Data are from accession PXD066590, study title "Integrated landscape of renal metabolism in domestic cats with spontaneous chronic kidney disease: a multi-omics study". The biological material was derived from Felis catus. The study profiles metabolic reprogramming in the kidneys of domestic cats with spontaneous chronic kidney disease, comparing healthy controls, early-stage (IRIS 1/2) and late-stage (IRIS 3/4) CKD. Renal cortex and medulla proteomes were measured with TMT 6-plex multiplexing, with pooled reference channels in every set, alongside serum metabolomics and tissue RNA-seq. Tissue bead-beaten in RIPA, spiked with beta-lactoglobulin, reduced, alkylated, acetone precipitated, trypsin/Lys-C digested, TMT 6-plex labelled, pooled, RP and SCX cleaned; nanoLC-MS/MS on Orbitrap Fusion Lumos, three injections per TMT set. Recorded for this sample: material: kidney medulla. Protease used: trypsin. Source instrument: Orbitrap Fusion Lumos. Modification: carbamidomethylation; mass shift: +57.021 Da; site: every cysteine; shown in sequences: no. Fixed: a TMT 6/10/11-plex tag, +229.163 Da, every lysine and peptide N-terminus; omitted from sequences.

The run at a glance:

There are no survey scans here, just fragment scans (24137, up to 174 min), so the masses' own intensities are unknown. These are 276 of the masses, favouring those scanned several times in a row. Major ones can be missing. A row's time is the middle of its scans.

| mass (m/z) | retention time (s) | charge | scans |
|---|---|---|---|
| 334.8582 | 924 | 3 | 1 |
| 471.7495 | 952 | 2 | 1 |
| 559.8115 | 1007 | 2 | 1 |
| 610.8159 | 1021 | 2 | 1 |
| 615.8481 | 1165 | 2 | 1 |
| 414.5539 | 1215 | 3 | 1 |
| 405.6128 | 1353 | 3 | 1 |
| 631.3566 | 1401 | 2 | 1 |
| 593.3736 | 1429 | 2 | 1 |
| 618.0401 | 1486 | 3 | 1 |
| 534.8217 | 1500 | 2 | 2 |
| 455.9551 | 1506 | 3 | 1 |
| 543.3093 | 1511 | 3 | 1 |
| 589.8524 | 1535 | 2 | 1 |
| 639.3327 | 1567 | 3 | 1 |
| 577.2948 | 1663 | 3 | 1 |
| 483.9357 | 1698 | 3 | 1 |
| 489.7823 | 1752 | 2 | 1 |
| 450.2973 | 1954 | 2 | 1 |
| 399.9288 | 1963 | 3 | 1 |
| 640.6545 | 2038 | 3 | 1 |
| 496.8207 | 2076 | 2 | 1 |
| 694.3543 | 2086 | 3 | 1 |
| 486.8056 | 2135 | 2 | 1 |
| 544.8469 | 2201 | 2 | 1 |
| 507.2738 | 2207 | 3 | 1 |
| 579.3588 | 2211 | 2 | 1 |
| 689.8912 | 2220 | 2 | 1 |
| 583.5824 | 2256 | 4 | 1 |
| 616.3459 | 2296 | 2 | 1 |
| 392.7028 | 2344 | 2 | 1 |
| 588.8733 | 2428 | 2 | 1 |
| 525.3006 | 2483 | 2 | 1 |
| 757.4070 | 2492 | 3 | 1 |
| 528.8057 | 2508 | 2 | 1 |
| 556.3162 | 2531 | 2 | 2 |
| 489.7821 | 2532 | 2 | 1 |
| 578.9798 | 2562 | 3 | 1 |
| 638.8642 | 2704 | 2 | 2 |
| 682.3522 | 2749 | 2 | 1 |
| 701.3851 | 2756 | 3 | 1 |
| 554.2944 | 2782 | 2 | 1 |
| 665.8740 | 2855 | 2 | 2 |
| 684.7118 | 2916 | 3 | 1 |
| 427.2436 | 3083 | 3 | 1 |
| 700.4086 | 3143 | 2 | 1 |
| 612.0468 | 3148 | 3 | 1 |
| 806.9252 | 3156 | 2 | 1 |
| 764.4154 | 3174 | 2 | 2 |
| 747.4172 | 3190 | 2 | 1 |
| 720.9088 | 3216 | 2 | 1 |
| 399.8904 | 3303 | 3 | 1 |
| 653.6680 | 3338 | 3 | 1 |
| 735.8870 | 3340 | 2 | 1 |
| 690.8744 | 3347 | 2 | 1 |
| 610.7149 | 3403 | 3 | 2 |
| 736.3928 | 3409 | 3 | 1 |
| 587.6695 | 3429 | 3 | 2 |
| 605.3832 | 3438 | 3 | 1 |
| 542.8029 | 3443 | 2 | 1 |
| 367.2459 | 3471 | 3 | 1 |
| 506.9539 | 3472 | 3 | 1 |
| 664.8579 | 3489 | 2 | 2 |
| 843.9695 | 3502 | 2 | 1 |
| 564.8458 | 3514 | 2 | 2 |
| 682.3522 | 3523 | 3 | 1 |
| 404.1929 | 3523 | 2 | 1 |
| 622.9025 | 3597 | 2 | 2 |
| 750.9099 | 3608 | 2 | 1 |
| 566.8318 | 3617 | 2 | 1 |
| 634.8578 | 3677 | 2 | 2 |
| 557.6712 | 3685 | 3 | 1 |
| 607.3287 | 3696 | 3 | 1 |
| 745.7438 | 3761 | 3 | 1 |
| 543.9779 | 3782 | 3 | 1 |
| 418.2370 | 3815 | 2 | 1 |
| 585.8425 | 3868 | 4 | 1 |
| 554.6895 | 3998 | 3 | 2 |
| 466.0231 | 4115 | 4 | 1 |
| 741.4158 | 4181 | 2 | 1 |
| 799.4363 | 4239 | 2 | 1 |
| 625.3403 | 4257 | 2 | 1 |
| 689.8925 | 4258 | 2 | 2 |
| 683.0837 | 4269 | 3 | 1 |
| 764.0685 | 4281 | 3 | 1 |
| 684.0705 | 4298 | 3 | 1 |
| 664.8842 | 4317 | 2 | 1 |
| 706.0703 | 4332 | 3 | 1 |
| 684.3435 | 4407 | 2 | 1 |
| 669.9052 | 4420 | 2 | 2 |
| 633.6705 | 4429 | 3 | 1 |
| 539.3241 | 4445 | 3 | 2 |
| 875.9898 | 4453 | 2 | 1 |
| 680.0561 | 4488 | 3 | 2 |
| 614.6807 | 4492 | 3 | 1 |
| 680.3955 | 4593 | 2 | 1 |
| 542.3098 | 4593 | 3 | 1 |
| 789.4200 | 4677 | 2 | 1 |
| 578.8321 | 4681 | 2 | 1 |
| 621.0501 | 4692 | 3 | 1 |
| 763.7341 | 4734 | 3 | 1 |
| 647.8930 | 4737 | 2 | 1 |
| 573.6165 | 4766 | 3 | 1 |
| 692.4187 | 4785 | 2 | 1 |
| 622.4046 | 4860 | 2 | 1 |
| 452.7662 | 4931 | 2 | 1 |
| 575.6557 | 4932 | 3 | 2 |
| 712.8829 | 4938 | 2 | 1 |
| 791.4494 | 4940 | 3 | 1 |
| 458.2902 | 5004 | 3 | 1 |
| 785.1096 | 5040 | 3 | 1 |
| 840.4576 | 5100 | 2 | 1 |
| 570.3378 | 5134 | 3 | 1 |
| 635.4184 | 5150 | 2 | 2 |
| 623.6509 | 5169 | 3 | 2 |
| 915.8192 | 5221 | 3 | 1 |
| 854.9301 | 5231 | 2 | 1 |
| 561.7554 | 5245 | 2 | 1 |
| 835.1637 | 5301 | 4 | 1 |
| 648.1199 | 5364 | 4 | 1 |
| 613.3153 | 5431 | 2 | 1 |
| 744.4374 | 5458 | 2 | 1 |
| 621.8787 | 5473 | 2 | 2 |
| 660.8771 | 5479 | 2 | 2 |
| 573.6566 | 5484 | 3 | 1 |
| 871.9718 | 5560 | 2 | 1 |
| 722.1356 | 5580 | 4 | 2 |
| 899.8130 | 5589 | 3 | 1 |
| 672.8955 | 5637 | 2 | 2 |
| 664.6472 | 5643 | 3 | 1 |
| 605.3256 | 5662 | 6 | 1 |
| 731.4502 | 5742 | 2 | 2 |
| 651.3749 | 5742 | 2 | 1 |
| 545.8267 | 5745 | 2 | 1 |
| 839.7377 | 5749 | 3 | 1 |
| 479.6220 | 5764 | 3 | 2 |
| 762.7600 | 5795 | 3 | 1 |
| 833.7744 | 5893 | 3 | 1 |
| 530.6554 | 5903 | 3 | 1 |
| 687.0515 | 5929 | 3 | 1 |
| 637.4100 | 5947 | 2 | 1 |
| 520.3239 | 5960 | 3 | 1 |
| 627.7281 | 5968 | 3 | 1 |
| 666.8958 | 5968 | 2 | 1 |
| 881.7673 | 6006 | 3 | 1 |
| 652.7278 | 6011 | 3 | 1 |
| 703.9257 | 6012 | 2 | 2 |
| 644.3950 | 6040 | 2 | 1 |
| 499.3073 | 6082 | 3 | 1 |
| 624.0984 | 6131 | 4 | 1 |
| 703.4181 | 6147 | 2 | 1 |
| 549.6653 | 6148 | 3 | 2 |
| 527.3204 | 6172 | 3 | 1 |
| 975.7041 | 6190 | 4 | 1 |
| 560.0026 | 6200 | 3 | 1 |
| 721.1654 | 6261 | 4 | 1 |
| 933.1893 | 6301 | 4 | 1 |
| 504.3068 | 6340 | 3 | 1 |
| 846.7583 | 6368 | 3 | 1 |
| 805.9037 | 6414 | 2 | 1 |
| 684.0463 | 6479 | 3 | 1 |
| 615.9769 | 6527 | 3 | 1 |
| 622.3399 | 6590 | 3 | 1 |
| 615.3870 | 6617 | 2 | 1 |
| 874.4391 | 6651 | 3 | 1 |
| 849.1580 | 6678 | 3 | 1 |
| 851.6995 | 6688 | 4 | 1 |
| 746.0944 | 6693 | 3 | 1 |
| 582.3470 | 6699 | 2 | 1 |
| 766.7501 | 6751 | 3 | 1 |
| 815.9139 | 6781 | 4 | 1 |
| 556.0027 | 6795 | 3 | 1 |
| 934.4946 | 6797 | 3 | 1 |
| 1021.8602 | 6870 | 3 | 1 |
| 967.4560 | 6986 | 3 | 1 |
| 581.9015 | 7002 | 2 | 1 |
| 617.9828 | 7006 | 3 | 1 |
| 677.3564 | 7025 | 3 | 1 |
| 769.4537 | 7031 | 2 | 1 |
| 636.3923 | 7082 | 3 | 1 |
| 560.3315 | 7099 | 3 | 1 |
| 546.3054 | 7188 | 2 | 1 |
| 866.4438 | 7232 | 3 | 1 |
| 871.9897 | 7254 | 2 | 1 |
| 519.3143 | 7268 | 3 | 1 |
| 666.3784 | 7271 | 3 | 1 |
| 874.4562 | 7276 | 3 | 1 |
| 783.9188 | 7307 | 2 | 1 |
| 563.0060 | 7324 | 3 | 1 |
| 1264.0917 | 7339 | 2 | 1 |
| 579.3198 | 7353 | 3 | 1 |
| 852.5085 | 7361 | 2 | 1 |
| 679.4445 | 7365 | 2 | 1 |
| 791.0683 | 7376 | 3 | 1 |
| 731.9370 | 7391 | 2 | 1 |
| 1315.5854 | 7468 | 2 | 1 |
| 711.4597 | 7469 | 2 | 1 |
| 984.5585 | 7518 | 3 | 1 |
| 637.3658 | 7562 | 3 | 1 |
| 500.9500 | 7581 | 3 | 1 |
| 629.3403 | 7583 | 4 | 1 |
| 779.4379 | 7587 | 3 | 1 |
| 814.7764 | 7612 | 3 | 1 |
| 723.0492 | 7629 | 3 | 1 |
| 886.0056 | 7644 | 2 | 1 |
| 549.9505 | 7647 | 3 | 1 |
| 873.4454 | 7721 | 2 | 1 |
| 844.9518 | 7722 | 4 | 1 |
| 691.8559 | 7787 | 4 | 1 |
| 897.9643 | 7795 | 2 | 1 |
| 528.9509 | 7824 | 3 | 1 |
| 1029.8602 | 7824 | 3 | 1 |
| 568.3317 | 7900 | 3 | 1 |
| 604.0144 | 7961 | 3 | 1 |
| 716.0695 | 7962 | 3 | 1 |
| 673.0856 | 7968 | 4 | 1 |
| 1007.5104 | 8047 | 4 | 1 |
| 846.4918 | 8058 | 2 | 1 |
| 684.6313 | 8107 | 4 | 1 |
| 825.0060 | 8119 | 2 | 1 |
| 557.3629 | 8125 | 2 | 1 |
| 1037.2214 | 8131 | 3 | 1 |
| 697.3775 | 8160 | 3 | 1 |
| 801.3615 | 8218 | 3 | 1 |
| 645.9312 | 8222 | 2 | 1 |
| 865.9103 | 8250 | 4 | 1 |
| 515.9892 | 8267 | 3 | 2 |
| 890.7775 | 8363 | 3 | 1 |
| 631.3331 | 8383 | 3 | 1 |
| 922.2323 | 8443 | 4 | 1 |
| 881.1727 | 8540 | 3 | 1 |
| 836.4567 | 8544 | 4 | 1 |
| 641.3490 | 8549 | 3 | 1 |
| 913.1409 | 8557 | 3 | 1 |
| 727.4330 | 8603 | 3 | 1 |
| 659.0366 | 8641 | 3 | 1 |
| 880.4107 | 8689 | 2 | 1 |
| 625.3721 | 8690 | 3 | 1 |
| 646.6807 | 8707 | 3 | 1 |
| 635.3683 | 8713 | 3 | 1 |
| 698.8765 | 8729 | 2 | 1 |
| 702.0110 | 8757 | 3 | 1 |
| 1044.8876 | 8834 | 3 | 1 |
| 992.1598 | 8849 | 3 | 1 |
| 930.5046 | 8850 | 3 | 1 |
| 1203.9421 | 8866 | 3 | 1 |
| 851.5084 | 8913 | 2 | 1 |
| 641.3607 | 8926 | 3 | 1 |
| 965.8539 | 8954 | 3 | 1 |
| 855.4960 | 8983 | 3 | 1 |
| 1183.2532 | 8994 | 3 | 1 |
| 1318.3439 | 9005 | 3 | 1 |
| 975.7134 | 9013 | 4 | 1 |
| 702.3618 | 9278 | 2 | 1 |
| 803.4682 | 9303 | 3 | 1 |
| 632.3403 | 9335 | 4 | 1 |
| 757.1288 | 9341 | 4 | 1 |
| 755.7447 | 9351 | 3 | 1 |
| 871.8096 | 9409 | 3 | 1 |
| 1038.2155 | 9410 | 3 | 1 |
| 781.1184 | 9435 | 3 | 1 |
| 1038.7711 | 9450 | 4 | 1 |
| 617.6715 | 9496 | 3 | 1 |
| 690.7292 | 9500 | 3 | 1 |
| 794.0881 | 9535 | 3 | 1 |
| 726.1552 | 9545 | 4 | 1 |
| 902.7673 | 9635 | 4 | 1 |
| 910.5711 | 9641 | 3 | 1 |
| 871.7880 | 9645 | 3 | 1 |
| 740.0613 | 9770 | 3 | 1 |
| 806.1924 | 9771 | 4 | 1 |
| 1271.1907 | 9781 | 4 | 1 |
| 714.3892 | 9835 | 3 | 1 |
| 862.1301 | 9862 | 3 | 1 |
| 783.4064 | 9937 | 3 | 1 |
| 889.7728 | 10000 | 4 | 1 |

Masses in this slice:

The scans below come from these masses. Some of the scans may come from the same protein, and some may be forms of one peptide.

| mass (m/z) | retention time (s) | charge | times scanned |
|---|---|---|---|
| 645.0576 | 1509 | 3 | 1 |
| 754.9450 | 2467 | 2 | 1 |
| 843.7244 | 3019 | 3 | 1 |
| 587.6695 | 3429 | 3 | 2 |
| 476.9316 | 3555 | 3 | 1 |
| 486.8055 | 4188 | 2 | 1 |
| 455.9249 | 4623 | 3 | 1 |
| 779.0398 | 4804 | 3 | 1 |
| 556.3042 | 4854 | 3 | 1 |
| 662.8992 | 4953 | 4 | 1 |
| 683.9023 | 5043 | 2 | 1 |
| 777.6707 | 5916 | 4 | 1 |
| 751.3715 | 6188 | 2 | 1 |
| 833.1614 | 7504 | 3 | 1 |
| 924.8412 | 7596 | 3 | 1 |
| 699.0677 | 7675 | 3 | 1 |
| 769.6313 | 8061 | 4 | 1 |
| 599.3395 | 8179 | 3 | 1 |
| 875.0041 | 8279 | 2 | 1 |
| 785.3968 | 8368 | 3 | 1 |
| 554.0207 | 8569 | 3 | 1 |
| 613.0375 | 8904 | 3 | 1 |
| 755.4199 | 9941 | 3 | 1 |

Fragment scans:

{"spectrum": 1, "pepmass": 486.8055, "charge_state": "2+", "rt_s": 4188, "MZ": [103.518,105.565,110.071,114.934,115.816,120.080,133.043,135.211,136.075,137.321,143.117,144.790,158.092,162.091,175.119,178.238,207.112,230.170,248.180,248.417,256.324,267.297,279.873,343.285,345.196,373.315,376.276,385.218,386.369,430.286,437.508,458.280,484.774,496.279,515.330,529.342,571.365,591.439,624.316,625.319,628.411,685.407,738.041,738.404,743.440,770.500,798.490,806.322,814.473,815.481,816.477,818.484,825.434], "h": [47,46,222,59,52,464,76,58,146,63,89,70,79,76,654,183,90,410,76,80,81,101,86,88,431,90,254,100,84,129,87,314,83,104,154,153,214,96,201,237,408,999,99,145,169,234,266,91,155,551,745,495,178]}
Explained peaks: y1 at 175.119, y5 at 515.330, y6 at 628.411, b1 at 345.196, b2 at 458.280, b3 at 571.365, b5 at 685.407, b6 at 798.490, y1-NH3 at 158.092, y4-NH3 at 385.218, a2 at 430.286, a6 at 770.500, whole tag at 230.170
Leading candidate: DILGGIR
Confidence: less likely, 30%
Other contenders: DILGGLR - less likely, 30%
The sequence fits with Ile and with Leu.
Protein: GMP reductase (GMPR, A0ABI7Z306), if the peptide is right

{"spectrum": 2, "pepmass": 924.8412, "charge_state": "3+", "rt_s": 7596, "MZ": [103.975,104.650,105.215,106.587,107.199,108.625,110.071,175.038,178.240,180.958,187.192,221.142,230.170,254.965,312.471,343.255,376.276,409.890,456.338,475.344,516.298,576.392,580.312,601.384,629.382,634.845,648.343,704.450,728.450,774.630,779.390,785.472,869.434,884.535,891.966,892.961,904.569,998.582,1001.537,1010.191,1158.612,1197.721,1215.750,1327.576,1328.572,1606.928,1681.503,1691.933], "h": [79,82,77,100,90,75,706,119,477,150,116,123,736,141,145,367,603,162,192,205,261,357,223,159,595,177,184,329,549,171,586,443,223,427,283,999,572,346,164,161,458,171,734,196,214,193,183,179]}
Explained peaks: y1 at 376.276, y2 at 475.344, y3 at 576.392, y4 at 704.450, y6 at 904.569, y9 at 1215.750, b4 at 516.298, b5 at 629.382, b6 at 728.450, b7 at 785.472, b8 at 884.535, b9 at 998.582, b10 at 1158.612, b11++ at 648.343, b13++ at 779.390, b15-H2O++ at 869.434, a5 at 601.384, immonium H at 110.071, whole tag at 230.170
Leading candidate: AGASIVGVNCHFDPTISLQTVK
Confidence: almost certain, 99%
Protein: Betaine--homocysteine S-methyltransferase 1 (BHMT, A0ABI7YFE4)

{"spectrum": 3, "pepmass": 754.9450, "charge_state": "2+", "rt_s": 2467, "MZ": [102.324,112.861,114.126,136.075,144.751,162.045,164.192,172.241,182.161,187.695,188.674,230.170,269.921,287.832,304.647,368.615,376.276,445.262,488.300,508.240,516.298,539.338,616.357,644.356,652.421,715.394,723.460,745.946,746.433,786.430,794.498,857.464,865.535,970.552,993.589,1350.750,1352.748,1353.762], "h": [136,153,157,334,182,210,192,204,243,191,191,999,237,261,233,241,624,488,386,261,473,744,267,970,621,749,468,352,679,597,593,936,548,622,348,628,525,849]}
Explained peaks: y1 at 376.276, y2 at 539.338, y3 at 652.421, y4 at 723.460, y5 at 794.498, y6 at 865.535, y7 at 993.589, b2 at 445.262, b3 at 516.298, b4 at 644.356, b5 at 715.394, b6 at 786.430, b7 at 857.464, b8 at 970.552, a3 at 488.300, a4 at 616.357, precursor-H2O++ at 745.946, precursor-NH3++ at 746.433, immonium Y at 136.075, whole tag at 230.170
Leading candidate: TNAQAAALYK
Confidence: almost certain, 99%
Protein: Gelsolin-like domain-containing protein (CAPG, A0ABI7W0S4)

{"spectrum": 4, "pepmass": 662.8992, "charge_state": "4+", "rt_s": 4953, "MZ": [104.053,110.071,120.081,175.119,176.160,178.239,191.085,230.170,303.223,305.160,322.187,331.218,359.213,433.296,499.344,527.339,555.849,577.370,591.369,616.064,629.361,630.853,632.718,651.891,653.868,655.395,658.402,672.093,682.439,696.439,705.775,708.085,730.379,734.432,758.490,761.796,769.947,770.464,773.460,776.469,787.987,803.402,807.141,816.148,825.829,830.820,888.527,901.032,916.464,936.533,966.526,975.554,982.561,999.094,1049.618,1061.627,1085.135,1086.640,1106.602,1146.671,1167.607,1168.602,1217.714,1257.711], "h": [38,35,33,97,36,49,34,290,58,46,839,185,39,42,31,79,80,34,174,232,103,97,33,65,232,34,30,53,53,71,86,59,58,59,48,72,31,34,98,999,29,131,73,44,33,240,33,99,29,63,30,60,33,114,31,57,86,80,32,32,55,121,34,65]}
Explained peaks: y1 at 175.119, y2 at 322.187, y7 at 803.402, y9 at 1257.711, y9++ at 629.361, y11++ at 734.432, y12++ at 769.947, y13+++ at 632.718, y15++ at 1061.627, y15+++ at 708.085, y17+++ at 773.460, b1 at 331.218, b3 at 527.339, b6++ at 555.849, b7++ at 591.369, b9++ at 696.439, b11+++ at 616.064, b13+++ at 672.093, b14+++ at 705.775, b16+++ at 776.469, y2-NH3 at 305.160, a1 at 303.223, a3 at 499.344, precursor-H2O++++ at 658.402, internal PEKA at 655.395, immonium F at 120.081, whole tag at 230.170
Leading candidate: TPVPEKAPLPKPATPDFR
Confidence: almost certain, 99%
Protein: Myosin light chain kinase, smooth muscle (MYLK, A0ABI7XTJ0)

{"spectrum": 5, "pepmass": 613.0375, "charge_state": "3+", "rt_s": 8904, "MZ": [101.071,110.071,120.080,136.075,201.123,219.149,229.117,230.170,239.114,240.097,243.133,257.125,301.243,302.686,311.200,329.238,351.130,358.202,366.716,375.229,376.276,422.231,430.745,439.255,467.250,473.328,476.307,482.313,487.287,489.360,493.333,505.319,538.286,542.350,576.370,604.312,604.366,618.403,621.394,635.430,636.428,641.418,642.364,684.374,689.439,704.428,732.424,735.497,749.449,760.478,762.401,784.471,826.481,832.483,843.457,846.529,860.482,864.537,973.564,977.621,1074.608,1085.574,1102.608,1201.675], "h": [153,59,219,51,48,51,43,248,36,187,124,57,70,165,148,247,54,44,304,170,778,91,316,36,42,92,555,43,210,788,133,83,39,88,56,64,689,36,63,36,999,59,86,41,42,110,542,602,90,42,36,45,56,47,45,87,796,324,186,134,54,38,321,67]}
Explained peaks: y1 at 376.276, y2 at 489.360, y3 at 636.428, y4 at 735.497, y5 at 864.537, y6 at 977.621, b1 at 329.238, b2 at 476.307, b3 at 604.366, b4 at 732.424, b5 at 860.482, b6 at 973.564, b7 at 1102.608, b8 at 1201.675, y5-H2O at 846.529, b5-NH3 at 843.457, b7-NH3 at 1085.574, a1 at 301.243, a3 at 576.370, a4 at 704.428, a5 at 832.483, a7 at 1074.608, internal EV-CO at 201.123, internal EV at 229.117, internal LE at 243.133, internal QQ at 257.125, immonium Q at 101.071, immonium F at 120.080, whole tag at 230.170
Leading candidate: VFQQQLEVFLK
Confidence: almost certain, 99%
Protein: Betaine--homocysteine S-methyltransferase 1 (BHMT, A0ABI7YFE4)

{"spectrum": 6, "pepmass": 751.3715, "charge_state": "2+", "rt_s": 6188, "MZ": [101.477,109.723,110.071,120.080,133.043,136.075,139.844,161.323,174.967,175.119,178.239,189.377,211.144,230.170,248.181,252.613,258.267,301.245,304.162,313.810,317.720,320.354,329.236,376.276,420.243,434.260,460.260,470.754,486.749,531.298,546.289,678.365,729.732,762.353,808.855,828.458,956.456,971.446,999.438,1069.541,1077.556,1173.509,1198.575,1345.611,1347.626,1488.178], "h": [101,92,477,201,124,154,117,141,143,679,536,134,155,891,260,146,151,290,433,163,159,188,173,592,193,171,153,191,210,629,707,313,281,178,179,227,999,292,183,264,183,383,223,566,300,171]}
Explained peaks: y1 at 175.119, y2 at 304.162, y4 at 546.289, y7 at 971.446, y9 at 1173.509, b1 at 329.236, b3 at 531.298, b4 at 678.365, b6 at 956.456, b7 at 1069.541, b8 at 1198.575, a1 at 301.245, immonium F at 120.080, immonium Y at 136.075, whole tag at 230.170
Leading candidate: VSDFYDIEER
Confidence: almost certain, 99%
Protein: Myosin light chain kinase, smooth muscle (MYLK, A0ABI7XTJ0)

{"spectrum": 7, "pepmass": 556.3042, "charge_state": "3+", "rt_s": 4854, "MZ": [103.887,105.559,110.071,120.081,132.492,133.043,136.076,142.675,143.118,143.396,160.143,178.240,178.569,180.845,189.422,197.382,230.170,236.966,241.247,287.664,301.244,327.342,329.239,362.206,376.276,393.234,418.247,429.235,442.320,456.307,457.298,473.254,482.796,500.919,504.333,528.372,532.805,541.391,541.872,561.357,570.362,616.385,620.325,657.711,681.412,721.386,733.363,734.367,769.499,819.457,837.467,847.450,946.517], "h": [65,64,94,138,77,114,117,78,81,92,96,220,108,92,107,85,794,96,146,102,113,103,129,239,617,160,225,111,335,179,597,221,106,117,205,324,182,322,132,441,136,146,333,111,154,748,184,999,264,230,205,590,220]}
Explained peaks: y1 at 376.276, y2 at 504.333, y3 at 561.357, y4 at 721.386, b2 at 473.254, b3 at 620.325, b4 at 734.367, b5 at 847.450, b6 at 946.517, a5 at 819.457, immonium F at 120.081, immonium C(cam) at 133.043, whole tag at 230.170
Leading candidate: NEFNLVCGQK
Confidence: almost certain, 99%
Protein: Major facilitator superfamily (MFS) profile domain-containing protein (SLC22A13, A0ABI7WP16)

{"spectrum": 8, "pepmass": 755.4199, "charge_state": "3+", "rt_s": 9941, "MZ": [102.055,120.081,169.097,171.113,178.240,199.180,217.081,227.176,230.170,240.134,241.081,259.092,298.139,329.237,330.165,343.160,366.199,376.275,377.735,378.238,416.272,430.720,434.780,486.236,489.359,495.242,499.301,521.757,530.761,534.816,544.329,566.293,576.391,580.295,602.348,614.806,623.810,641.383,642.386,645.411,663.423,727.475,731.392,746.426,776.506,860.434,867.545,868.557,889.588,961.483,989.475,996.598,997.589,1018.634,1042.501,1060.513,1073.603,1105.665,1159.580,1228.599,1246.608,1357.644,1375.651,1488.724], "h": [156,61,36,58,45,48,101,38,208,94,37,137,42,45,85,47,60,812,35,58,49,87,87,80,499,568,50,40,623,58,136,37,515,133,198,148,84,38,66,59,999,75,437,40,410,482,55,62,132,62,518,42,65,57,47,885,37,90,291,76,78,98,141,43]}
Explained peaks: y1 at 376.275, y2 at 489.359, y3 at 576.391, y4 at 663.423, y5 at 776.506, y6 at 889.588, y7 at 1018.634, y8 at 1105.665, b1 at 329.237, b2 at 416.272, b3 at 602.348, b4 at 731.392, b5 at 860.434, b6 at 989.475, b7 at 1060.513, b8 at 1159.580, b9 at 1246.608, b10 at 1375.651, y4-H2O at 645.411, y8-H2O++ at 544.329, b7-H2O at 1042.501, b9-H2O at 1228.599, b10-H2O at 1357.644, a6 at 961.483, internal AV at 171.113, internal LL-CO at 199.180, internal SE at 217.081, internal LL at 227.176, internal EE-H2O at 241.081, internal EE at 259.092, internal SEL at 330.165, immonium E at 102.055, whole tag at 230.170
Leading candidate: VSWEEEAVSELLSSLK
Confidence: almost certain, 99%
Protein: Vitellogenin domain-containing protein (APOB, A0ABI7X5H2)

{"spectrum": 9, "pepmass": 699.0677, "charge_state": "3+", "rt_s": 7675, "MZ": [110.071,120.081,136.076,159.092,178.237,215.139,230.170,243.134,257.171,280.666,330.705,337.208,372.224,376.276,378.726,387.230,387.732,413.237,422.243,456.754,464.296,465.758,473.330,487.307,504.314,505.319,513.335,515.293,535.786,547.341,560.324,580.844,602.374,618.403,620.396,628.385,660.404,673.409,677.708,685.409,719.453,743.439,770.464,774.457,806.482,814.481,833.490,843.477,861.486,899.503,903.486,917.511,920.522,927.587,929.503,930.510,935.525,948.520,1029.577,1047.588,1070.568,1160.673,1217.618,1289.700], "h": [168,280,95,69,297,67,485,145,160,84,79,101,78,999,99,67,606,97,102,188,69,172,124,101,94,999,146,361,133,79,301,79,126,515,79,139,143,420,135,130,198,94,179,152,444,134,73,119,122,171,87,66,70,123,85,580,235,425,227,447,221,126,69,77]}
Explained peaks: y1 at 376.276, y2 at 505.319, y3 at 618.403, y4 at 719.453, y5 at 806.482, y6 at 935.525, b3 at 560.324, b4 at 673.409, b5 at 774.457, b6 at 861.486, b7 at 948.520, b8 at 1047.588, b9 at 1160.673, y2-H2O at 487.307, y6-H2O at 917.511, b6-H2O at 843.477, b7-H2O at 930.510, b8-H2O at 1029.577, a6 at 833.490, a7 at 920.522, internal LT at 215.139, internal LE at 243.134, whole tag at 230.170
Leading candidate: TTQLTSSVLESTLEK
Confidence: almost certain, 99%
Protein: PROP1-like PPR domain-containing protein (LRPPRC, A0ABI7XU63)

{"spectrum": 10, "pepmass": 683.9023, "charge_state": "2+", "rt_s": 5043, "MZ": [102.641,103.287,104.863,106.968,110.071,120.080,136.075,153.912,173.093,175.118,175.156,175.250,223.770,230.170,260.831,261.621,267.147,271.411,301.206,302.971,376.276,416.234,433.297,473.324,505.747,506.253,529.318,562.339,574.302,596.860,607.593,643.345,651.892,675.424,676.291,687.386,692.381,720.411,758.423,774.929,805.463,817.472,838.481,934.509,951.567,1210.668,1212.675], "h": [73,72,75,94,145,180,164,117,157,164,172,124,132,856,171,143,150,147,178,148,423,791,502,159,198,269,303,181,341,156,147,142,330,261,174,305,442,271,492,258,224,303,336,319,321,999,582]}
Explained peaks: y1 at 376.276, y2 at 433.297, y3 at 562.339, y4 at 675.424, y5 at 838.481, y6 at 951.567, b1 at 301.206, b2 at 416.234, b3 at 529.318, b4 at 692.381, b5 at 805.463, b6 at 934.509, immonium Y at 136.075, whole tag at 230.170
Leading candidate: ADLYLEGK
Confidence: almost certain, 99%
Protein: isoleucine--tRNA ligase (IARS2, A0ABI7W322)

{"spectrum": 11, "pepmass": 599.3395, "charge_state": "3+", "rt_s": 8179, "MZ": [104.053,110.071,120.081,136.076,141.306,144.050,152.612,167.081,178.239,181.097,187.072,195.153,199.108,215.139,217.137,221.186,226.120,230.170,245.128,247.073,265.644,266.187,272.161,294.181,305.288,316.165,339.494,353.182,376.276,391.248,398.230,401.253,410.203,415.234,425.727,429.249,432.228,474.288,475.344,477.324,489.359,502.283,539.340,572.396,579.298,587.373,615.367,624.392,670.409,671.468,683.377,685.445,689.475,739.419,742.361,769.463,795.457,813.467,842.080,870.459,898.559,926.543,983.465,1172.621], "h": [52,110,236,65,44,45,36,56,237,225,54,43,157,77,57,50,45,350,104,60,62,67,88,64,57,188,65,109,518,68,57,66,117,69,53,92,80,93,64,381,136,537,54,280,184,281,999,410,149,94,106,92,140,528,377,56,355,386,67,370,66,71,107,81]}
Explained peaks: y1 at 376.276, y2 at 477.324, y3 at 624.392, y4 at 739.419, y5 at 870.459, b3 at 502.283, b4 at 615.367, b6 at 813.467, b7 at 926.543, b9 at 1172.621, b6-H2O at 795.457, a3 at 474.288, a4 at 587.373, a7 at 898.559, internal PT-H2O at 181.097, internal PT at 199.108, internal TI at 215.139, internal MD at 247.073, immonium M at 104.053, immonium F at 120.081, whole tag at 230.170
Leading candidate: GSQLPTIMDFTK
Confidence: almost certain, 99%
Protein: Vitellogenin domain-containing protein (APOB, A0ABI7X5H2)

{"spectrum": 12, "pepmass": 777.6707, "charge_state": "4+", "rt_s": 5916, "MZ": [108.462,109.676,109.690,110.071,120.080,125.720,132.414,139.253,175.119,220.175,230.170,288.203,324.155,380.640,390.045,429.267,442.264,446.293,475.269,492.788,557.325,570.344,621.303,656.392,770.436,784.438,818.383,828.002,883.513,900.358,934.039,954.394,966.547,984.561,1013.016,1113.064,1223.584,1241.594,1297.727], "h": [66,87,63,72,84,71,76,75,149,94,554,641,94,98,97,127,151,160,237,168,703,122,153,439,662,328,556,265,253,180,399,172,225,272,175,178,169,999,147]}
Explained peaks: y1 at 175.119, y2 at 288.203, y7 at 818.383, y12 at 1241.594, y12++ at 621.303, y17++ at 1013.016, b2 at 429.267, b3 at 557.325, b4 at 656.392, b5 at 770.436, b6 at 883.513, b7 at 984.561, b10 at 1297.727, b11++ at 828.002, b13++ at 934.039, y12-H2O at 1223.584, internal DKP at 570.344, whole tag at 230.170
Leading candidate: QAQVNLTVVDKPDPPAGTPCASDIR
Confidence: almost certain, 99%
Protein: Myosin light chain kinase, smooth muscle (MYLK, A0ABI7XTJ0)

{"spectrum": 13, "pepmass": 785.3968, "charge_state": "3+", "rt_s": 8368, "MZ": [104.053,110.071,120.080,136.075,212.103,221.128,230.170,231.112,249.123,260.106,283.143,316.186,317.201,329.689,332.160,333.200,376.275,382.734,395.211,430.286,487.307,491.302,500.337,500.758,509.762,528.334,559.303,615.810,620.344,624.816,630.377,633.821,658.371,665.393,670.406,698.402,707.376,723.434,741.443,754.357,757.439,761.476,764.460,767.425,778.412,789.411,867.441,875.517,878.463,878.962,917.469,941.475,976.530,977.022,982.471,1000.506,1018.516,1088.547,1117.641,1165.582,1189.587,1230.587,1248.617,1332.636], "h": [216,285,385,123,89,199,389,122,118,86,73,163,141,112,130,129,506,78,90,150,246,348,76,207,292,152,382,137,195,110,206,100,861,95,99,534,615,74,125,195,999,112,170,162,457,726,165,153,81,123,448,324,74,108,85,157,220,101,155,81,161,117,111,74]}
Explained peaks: y1 at 376.275, y2 at 491.302, y3 at 620.344, y4 at 707.376, y5 at 778.412, y6 at 941.475, y7 at 1088.547, y8 at 1189.587, b4 at 559.303, b5 at 658.371, b6 at 789.411, b7 at 917.469, b8 at 1018.516, b9 at 1165.582, b8-H2O at 1000.506, b10-H2O at 1248.617, a5 at 630.377, internal TF-CO at 221.128, internal TF-H2O at 231.112, internal TF at 249.123, internal MQ at 260.106, immonium M at 104.053, immonium F at 120.080, immonium Y at 136.075, whole tag at 230.170
Leading candidate: AGSNVMQTFTFYASEDK
Confidence: almost certain, 99%
Protein: Betaine--homocysteine S-methyltransferase 1 (BHMT, A0ABI7YFE4)

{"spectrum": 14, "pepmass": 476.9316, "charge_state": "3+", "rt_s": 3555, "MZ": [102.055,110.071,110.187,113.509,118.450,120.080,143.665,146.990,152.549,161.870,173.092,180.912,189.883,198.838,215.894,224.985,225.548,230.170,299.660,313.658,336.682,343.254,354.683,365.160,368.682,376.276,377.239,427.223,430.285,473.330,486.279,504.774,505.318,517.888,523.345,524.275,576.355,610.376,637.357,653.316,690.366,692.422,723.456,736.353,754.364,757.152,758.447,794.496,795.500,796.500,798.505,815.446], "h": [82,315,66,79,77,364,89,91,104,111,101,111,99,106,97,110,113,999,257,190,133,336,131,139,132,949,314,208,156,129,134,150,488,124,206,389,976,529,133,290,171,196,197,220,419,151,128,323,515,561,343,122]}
Explained peaks: y1 at 376.276, y2 at 505.318, y3 at 576.355, b1 at 377.239, b2 at 524.275, b3 at 653.316, b4 at 754.364, b4-CH4SO at 690.366, b4-H2O at 736.353, immonium E at 102.055, immonium F at 120.080, whole tag at 230.170
Leading candidate: FM[Oxidation]ETVAEK
Confidence: almost certain, 99%
Protein: Clusterin (CLU, A0ABI7ZKA1)

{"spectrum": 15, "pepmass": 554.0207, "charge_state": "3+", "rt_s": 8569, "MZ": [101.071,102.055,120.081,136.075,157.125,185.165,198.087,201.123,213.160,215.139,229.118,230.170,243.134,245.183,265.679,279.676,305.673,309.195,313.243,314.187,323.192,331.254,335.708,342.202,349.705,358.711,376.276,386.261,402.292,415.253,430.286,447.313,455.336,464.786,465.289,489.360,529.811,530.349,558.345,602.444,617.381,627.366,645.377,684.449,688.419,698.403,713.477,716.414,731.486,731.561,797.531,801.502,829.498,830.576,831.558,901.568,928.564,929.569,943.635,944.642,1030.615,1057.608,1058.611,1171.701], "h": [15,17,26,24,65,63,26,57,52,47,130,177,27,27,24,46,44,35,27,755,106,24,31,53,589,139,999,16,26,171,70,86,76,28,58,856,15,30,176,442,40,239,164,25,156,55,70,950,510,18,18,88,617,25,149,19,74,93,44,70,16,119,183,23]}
Explained peaks: y1 at 376.276, y2 at 489.360, y2++ at 245.183, y3 at 602.444, y4 at 731.486, y6 at 943.635, b6 at 929.569, b7 at 1058.611, b8 at 1171.701, y4-H2O at 713.477, a6 at 901.568, a7 at 1030.615, internal LVQ[Deamidated] at 342.202, whole tag at 230.170
Leading candidate: LNM[Oxidation]ILVQ[Deamidated]ILK
Confidence: almost certain, 98%
Protein: Importin N-terminal domain-containing protein (XPO1, A0ABI7VS72)

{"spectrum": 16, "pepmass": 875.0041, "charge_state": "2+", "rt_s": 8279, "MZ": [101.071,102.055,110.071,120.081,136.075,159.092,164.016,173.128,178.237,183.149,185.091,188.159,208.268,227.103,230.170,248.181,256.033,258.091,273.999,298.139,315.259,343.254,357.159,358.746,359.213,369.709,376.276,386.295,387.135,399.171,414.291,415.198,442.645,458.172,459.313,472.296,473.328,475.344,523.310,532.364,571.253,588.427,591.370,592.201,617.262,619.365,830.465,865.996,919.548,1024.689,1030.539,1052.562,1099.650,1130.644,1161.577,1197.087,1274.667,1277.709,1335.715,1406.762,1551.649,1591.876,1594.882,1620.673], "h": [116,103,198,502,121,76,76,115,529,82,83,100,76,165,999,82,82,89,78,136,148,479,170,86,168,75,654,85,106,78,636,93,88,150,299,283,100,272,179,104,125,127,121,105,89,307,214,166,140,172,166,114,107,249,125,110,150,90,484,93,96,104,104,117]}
Explained peaks: y1 at 376.276, y2 at 475.344, y3 at 588.427, y6 at 919.548, y10 at 1335.715, y11 at 1406.762, b1 at 343.254, b2 at 414.291, b6 at 830.465, b8 at 1030.539, b9 at 1161.577, b10 at 1274.667, a1 at 315.259, a2 at 386.295, precursor-H2O++ at 865.996, immonium E at 102.055, immonium F at 120.081, whole tag at 230.170
Leading candidate: LAPGFDAEMIVK
Confidence: almost certain, 99%
Protein: peptidylprolyl isomerase (FKBP9, A0ABI7WEB9)

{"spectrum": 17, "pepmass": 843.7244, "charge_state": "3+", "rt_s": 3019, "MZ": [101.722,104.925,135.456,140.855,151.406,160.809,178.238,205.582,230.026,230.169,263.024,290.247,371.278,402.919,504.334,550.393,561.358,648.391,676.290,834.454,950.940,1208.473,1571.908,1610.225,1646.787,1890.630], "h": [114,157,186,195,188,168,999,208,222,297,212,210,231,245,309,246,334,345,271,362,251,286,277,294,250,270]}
Explained peaks: none
Leading candidate: no peptide assigned

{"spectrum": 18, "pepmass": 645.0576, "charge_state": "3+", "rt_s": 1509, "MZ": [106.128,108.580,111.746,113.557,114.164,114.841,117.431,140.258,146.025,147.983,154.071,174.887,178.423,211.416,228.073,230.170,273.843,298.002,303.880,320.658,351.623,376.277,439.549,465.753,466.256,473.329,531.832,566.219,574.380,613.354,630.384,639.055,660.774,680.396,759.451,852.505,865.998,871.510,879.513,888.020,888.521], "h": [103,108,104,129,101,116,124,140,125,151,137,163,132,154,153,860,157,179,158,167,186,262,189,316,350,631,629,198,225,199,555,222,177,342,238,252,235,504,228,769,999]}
Explained peaks: y1 at 376.277, y2 at 473.329, y3 at 574.380, y6 at 871.510, y10++ at 759.451, b6++ at 531.832, b9++ at 680.396, precursor-H2O+++ at 639.055, whole tag at 230.170
Leading candidate: SVSTTKPAETPK
Confidence: highly likely, 90%
Protein: Myosin light chain kinase, smooth muscle (MYLK, A0ABI7XTJ0)

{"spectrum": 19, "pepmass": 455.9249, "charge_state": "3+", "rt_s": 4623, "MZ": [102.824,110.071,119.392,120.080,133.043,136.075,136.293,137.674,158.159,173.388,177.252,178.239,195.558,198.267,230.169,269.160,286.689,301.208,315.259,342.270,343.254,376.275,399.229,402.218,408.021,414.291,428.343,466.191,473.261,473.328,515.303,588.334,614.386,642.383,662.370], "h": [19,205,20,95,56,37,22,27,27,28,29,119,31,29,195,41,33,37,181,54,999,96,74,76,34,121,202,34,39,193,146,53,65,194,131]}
Explained peaks: y1 at 376.275, y2 at 473.328, b2 at 402.218, b3 at 515.303, b4 at 662.370, immonium F at 120.080, immonium C(cam) at 133.043, whole tag at 230.169
Leading candidate: GDLFACPK
Confidence: highly likely, 85%
Protein: Macro domain-containing protein (OARD1, A0ABI7Z212)

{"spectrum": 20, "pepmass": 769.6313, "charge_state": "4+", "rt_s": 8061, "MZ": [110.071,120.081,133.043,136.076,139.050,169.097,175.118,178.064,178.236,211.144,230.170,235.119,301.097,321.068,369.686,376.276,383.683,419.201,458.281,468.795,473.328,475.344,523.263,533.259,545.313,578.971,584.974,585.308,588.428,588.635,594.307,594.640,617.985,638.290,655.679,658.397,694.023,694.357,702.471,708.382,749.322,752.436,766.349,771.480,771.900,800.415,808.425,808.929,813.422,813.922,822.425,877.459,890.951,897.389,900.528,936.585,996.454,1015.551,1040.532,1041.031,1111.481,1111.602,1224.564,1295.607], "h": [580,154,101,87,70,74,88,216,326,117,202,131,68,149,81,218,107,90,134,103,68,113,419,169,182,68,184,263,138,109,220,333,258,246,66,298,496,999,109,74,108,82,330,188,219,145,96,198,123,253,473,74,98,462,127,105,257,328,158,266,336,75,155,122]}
Explained peaks: y1 at 175.118, y4 at 523.263, y5 at 638.290, y6 at 766.349, y7 at 897.389, y8 at 996.454, y9 at 1111.481, y10 at 1224.564, y11 at 1295.607, b2 at 458.281, b3 at 545.313, b4 at 658.397, b5 at 771.480, b6 at 900.528, b7 at 1015.551, b11++ at 771.900, b12++ at 822.425, b13++ at 890.951, b13+++ at 594.307, b14+++ at 617.985, b15+++ at 655.679, b16++ at 1040.532, b16+++ at 694.023, y3-NH3 at 419.201, y6-NH3 at 749.322, immonium H at 110.071, immonium F at 120.081, whole tag at 230.170, b13+++ isotope at 594.640, b16+++ isotope at 694.357, b16++ isotope at 1041.031
Leading candidate: IDSLLEN[Deamidated]DRQQTHALDVMQDSFNR
Confidence: highly likely, 90%
Protein: Clusterin (CLU, A0ABI7ZKA1)

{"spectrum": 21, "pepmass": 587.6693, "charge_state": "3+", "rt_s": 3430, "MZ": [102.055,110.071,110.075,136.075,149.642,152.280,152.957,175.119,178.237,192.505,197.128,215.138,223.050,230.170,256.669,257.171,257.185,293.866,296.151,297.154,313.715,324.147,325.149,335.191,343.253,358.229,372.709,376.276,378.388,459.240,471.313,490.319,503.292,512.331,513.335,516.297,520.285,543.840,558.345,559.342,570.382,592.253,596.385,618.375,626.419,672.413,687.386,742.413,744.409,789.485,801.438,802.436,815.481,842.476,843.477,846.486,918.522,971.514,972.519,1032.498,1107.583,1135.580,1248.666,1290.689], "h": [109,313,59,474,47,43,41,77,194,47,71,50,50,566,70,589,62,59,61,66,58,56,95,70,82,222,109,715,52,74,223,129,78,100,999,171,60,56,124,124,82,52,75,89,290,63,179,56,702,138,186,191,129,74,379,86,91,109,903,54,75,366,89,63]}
Explained peaks: y1 at 376.276, y2 at 513.335, y2++ at 257.171, y3 at 626.419, y3++ at 313.715, y4 at 789.485, y5 at 918.522, y9 at 1290.689, b1 at 358.229, b2 at 471.313, b3 at 558.345, b4 at 687.386, b5 at 744.409, b6 at 843.477, b7 at 972.519, b8 at 1135.580, b9 at 1248.666, a6 at 815.481, a8 at 1107.583, immonium E at 102.055, immonium H at 110.071, immonium Y at 136.075, whole tag at 230.170
Leading candidate: QISEGVEYIHK
Confidence: almost certain, 99%
Protein: Myosin light chain kinase, smooth muscle (MYLK, A0ABI7XTJ0)

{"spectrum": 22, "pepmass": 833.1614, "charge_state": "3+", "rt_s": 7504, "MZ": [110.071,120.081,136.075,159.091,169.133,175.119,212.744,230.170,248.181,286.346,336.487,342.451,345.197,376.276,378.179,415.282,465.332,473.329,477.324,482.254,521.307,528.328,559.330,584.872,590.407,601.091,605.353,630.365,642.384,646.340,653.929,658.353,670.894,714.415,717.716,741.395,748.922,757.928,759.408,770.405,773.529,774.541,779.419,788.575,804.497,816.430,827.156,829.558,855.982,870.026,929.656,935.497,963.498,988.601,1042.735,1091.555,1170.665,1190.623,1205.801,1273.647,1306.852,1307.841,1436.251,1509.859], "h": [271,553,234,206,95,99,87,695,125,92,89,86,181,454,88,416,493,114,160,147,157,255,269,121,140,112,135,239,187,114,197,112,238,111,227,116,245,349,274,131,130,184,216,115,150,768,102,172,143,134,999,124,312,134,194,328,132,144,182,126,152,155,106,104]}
Explained peaks: y1 at 376.276, y4 at 929.656, y4++ at 465.332, y5 at 1042.735, y6 at 1205.801, y7 at 1306.852, y7++ at 653.929, b3 at 559.330, b4 at 630.365, b5 at 759.408, b6 at 816.430, b7 at 963.498, b8 at 1091.555, b9 at 1190.623, b5-H2O at 741.395, a7 at 935.497, precursor-NH3+++ at 827.156, immonium F at 120.081, immonium Y at 136.075, whole tag at 230.170
Leading candidate: SLEAEGFQVTYLPVKK picked at isotope +1
Confidence: almost certain, 99%
Protein: cysteine desulfurase (NFS1, A0ABI7ZVE7)

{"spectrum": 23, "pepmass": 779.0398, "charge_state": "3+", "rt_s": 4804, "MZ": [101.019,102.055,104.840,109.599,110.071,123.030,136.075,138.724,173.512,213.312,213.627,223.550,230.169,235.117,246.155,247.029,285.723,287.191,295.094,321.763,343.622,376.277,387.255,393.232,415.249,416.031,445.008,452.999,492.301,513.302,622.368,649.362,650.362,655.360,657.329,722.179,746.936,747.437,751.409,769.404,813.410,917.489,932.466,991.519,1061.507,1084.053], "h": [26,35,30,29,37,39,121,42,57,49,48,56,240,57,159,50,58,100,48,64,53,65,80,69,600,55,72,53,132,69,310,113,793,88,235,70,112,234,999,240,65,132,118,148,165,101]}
Explained peaks: y2 at 246.155, y7 at 657.329, y9 at 813.410, b1 at 393.232, b2 at 492.301, b3 at 655.360, b4 at 769.404, b5 at 932.466, b6 at 1061.507, immonium E at 102.055, immonium Y at 136.075, whole tag at 230.169
Leading candidate: YVYNYEAESSSGVPGAADAR
Confidence: highly likely, 90%
Protein: Vitellogenin domain-containing protein (APOB, A0ABI7X5H2)

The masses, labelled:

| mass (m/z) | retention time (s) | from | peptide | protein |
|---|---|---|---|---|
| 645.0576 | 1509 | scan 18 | SVSTTKPAETPK | MYLK |
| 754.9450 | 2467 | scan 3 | TNAQAAALYK | CAPG |
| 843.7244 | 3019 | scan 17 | unassigned | - |
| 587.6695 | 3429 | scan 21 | QISEGVEYIHK | MYLK |
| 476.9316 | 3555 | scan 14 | FM[Oxidation]ETVAEK | CLU |
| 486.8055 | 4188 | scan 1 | DILGGIR (only a guess) | GMPR, if the peptide is right |
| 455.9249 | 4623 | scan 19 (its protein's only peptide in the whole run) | GDLFACPK | OARD1 (rests on one peptide) |
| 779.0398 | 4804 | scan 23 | YVYNYEAESSSGVPGAADAR | APOB |
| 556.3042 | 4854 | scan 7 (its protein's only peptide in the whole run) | NEFNLVCGQK | SLC22A13 (rests on one peptide) |
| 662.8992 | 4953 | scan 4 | TPVPEKAPLPKPATPDFR | MYLK |
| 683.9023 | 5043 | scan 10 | ADLYLEGK | IARS2 |
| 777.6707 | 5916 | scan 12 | QAQVNLTVVDKPDPPAGTPCASDIR | MYLK |
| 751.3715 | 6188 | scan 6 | VSDFYDIEER | MYLK |
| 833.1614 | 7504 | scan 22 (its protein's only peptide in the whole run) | SLEAEGFQVTYLPVKK picked at isotope +1 | NFS1 (rests on one peptide) |
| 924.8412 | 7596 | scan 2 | AGASIVGVNCHFDPTISLQTVK | BHMT |
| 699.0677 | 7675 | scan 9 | TTQLTSSVLESTLEK | LRPPRC |
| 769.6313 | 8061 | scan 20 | IDSLLEN[Deamidated]DRQQTHALDVMQDSFNR | CLU |
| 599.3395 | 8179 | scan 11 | GSQLPTIMDFTK | APOB |
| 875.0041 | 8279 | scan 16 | LAPGFDAEMIVK | FKBP9 |
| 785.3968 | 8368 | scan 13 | AGSNVMQTFTFYASEDK | BHMT |
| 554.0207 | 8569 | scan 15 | LNM[Oxidation]ILVQ[Deamidated]ILK | XPO1 |
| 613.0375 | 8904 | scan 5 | VFQQQLEVFLK | BHMT |
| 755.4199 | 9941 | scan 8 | VSWEEEAVSELLSSLK | APOB |

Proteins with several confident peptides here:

- Scans 2, 5 and 13: 3 peptides of Betaine--homocysteine S-methyltransferase 1 (BHMT, A0ABI7YFE4). These scans cover residues 66-82, 140-150 and 208-229 of its 407 residues.
- Scans 4, 6, 12, 18 and 21: 5 peptides of Myosin light chain kinase, smooth muscle (MYLK, A0ABI7XTJ0). These scans cover residues 976-993, 1096-1107, 1451-1475, 1591-1600 and 1699-1709 of its 2047 residues.
- Scans 8, 11 and 23: 3 peptides of Vitellogenin domain-containing protein (APOB, A0ABI7X5H2). These scans cover residues 47-66, 616-627 and 3926-3941 of its 4441 residues.
- Scans 14 and 20: 2 peptides of Clusterin (CLU, A0ABI7ZKA1). These scans cover residues 169-192 and 439-446 of its 458 residues.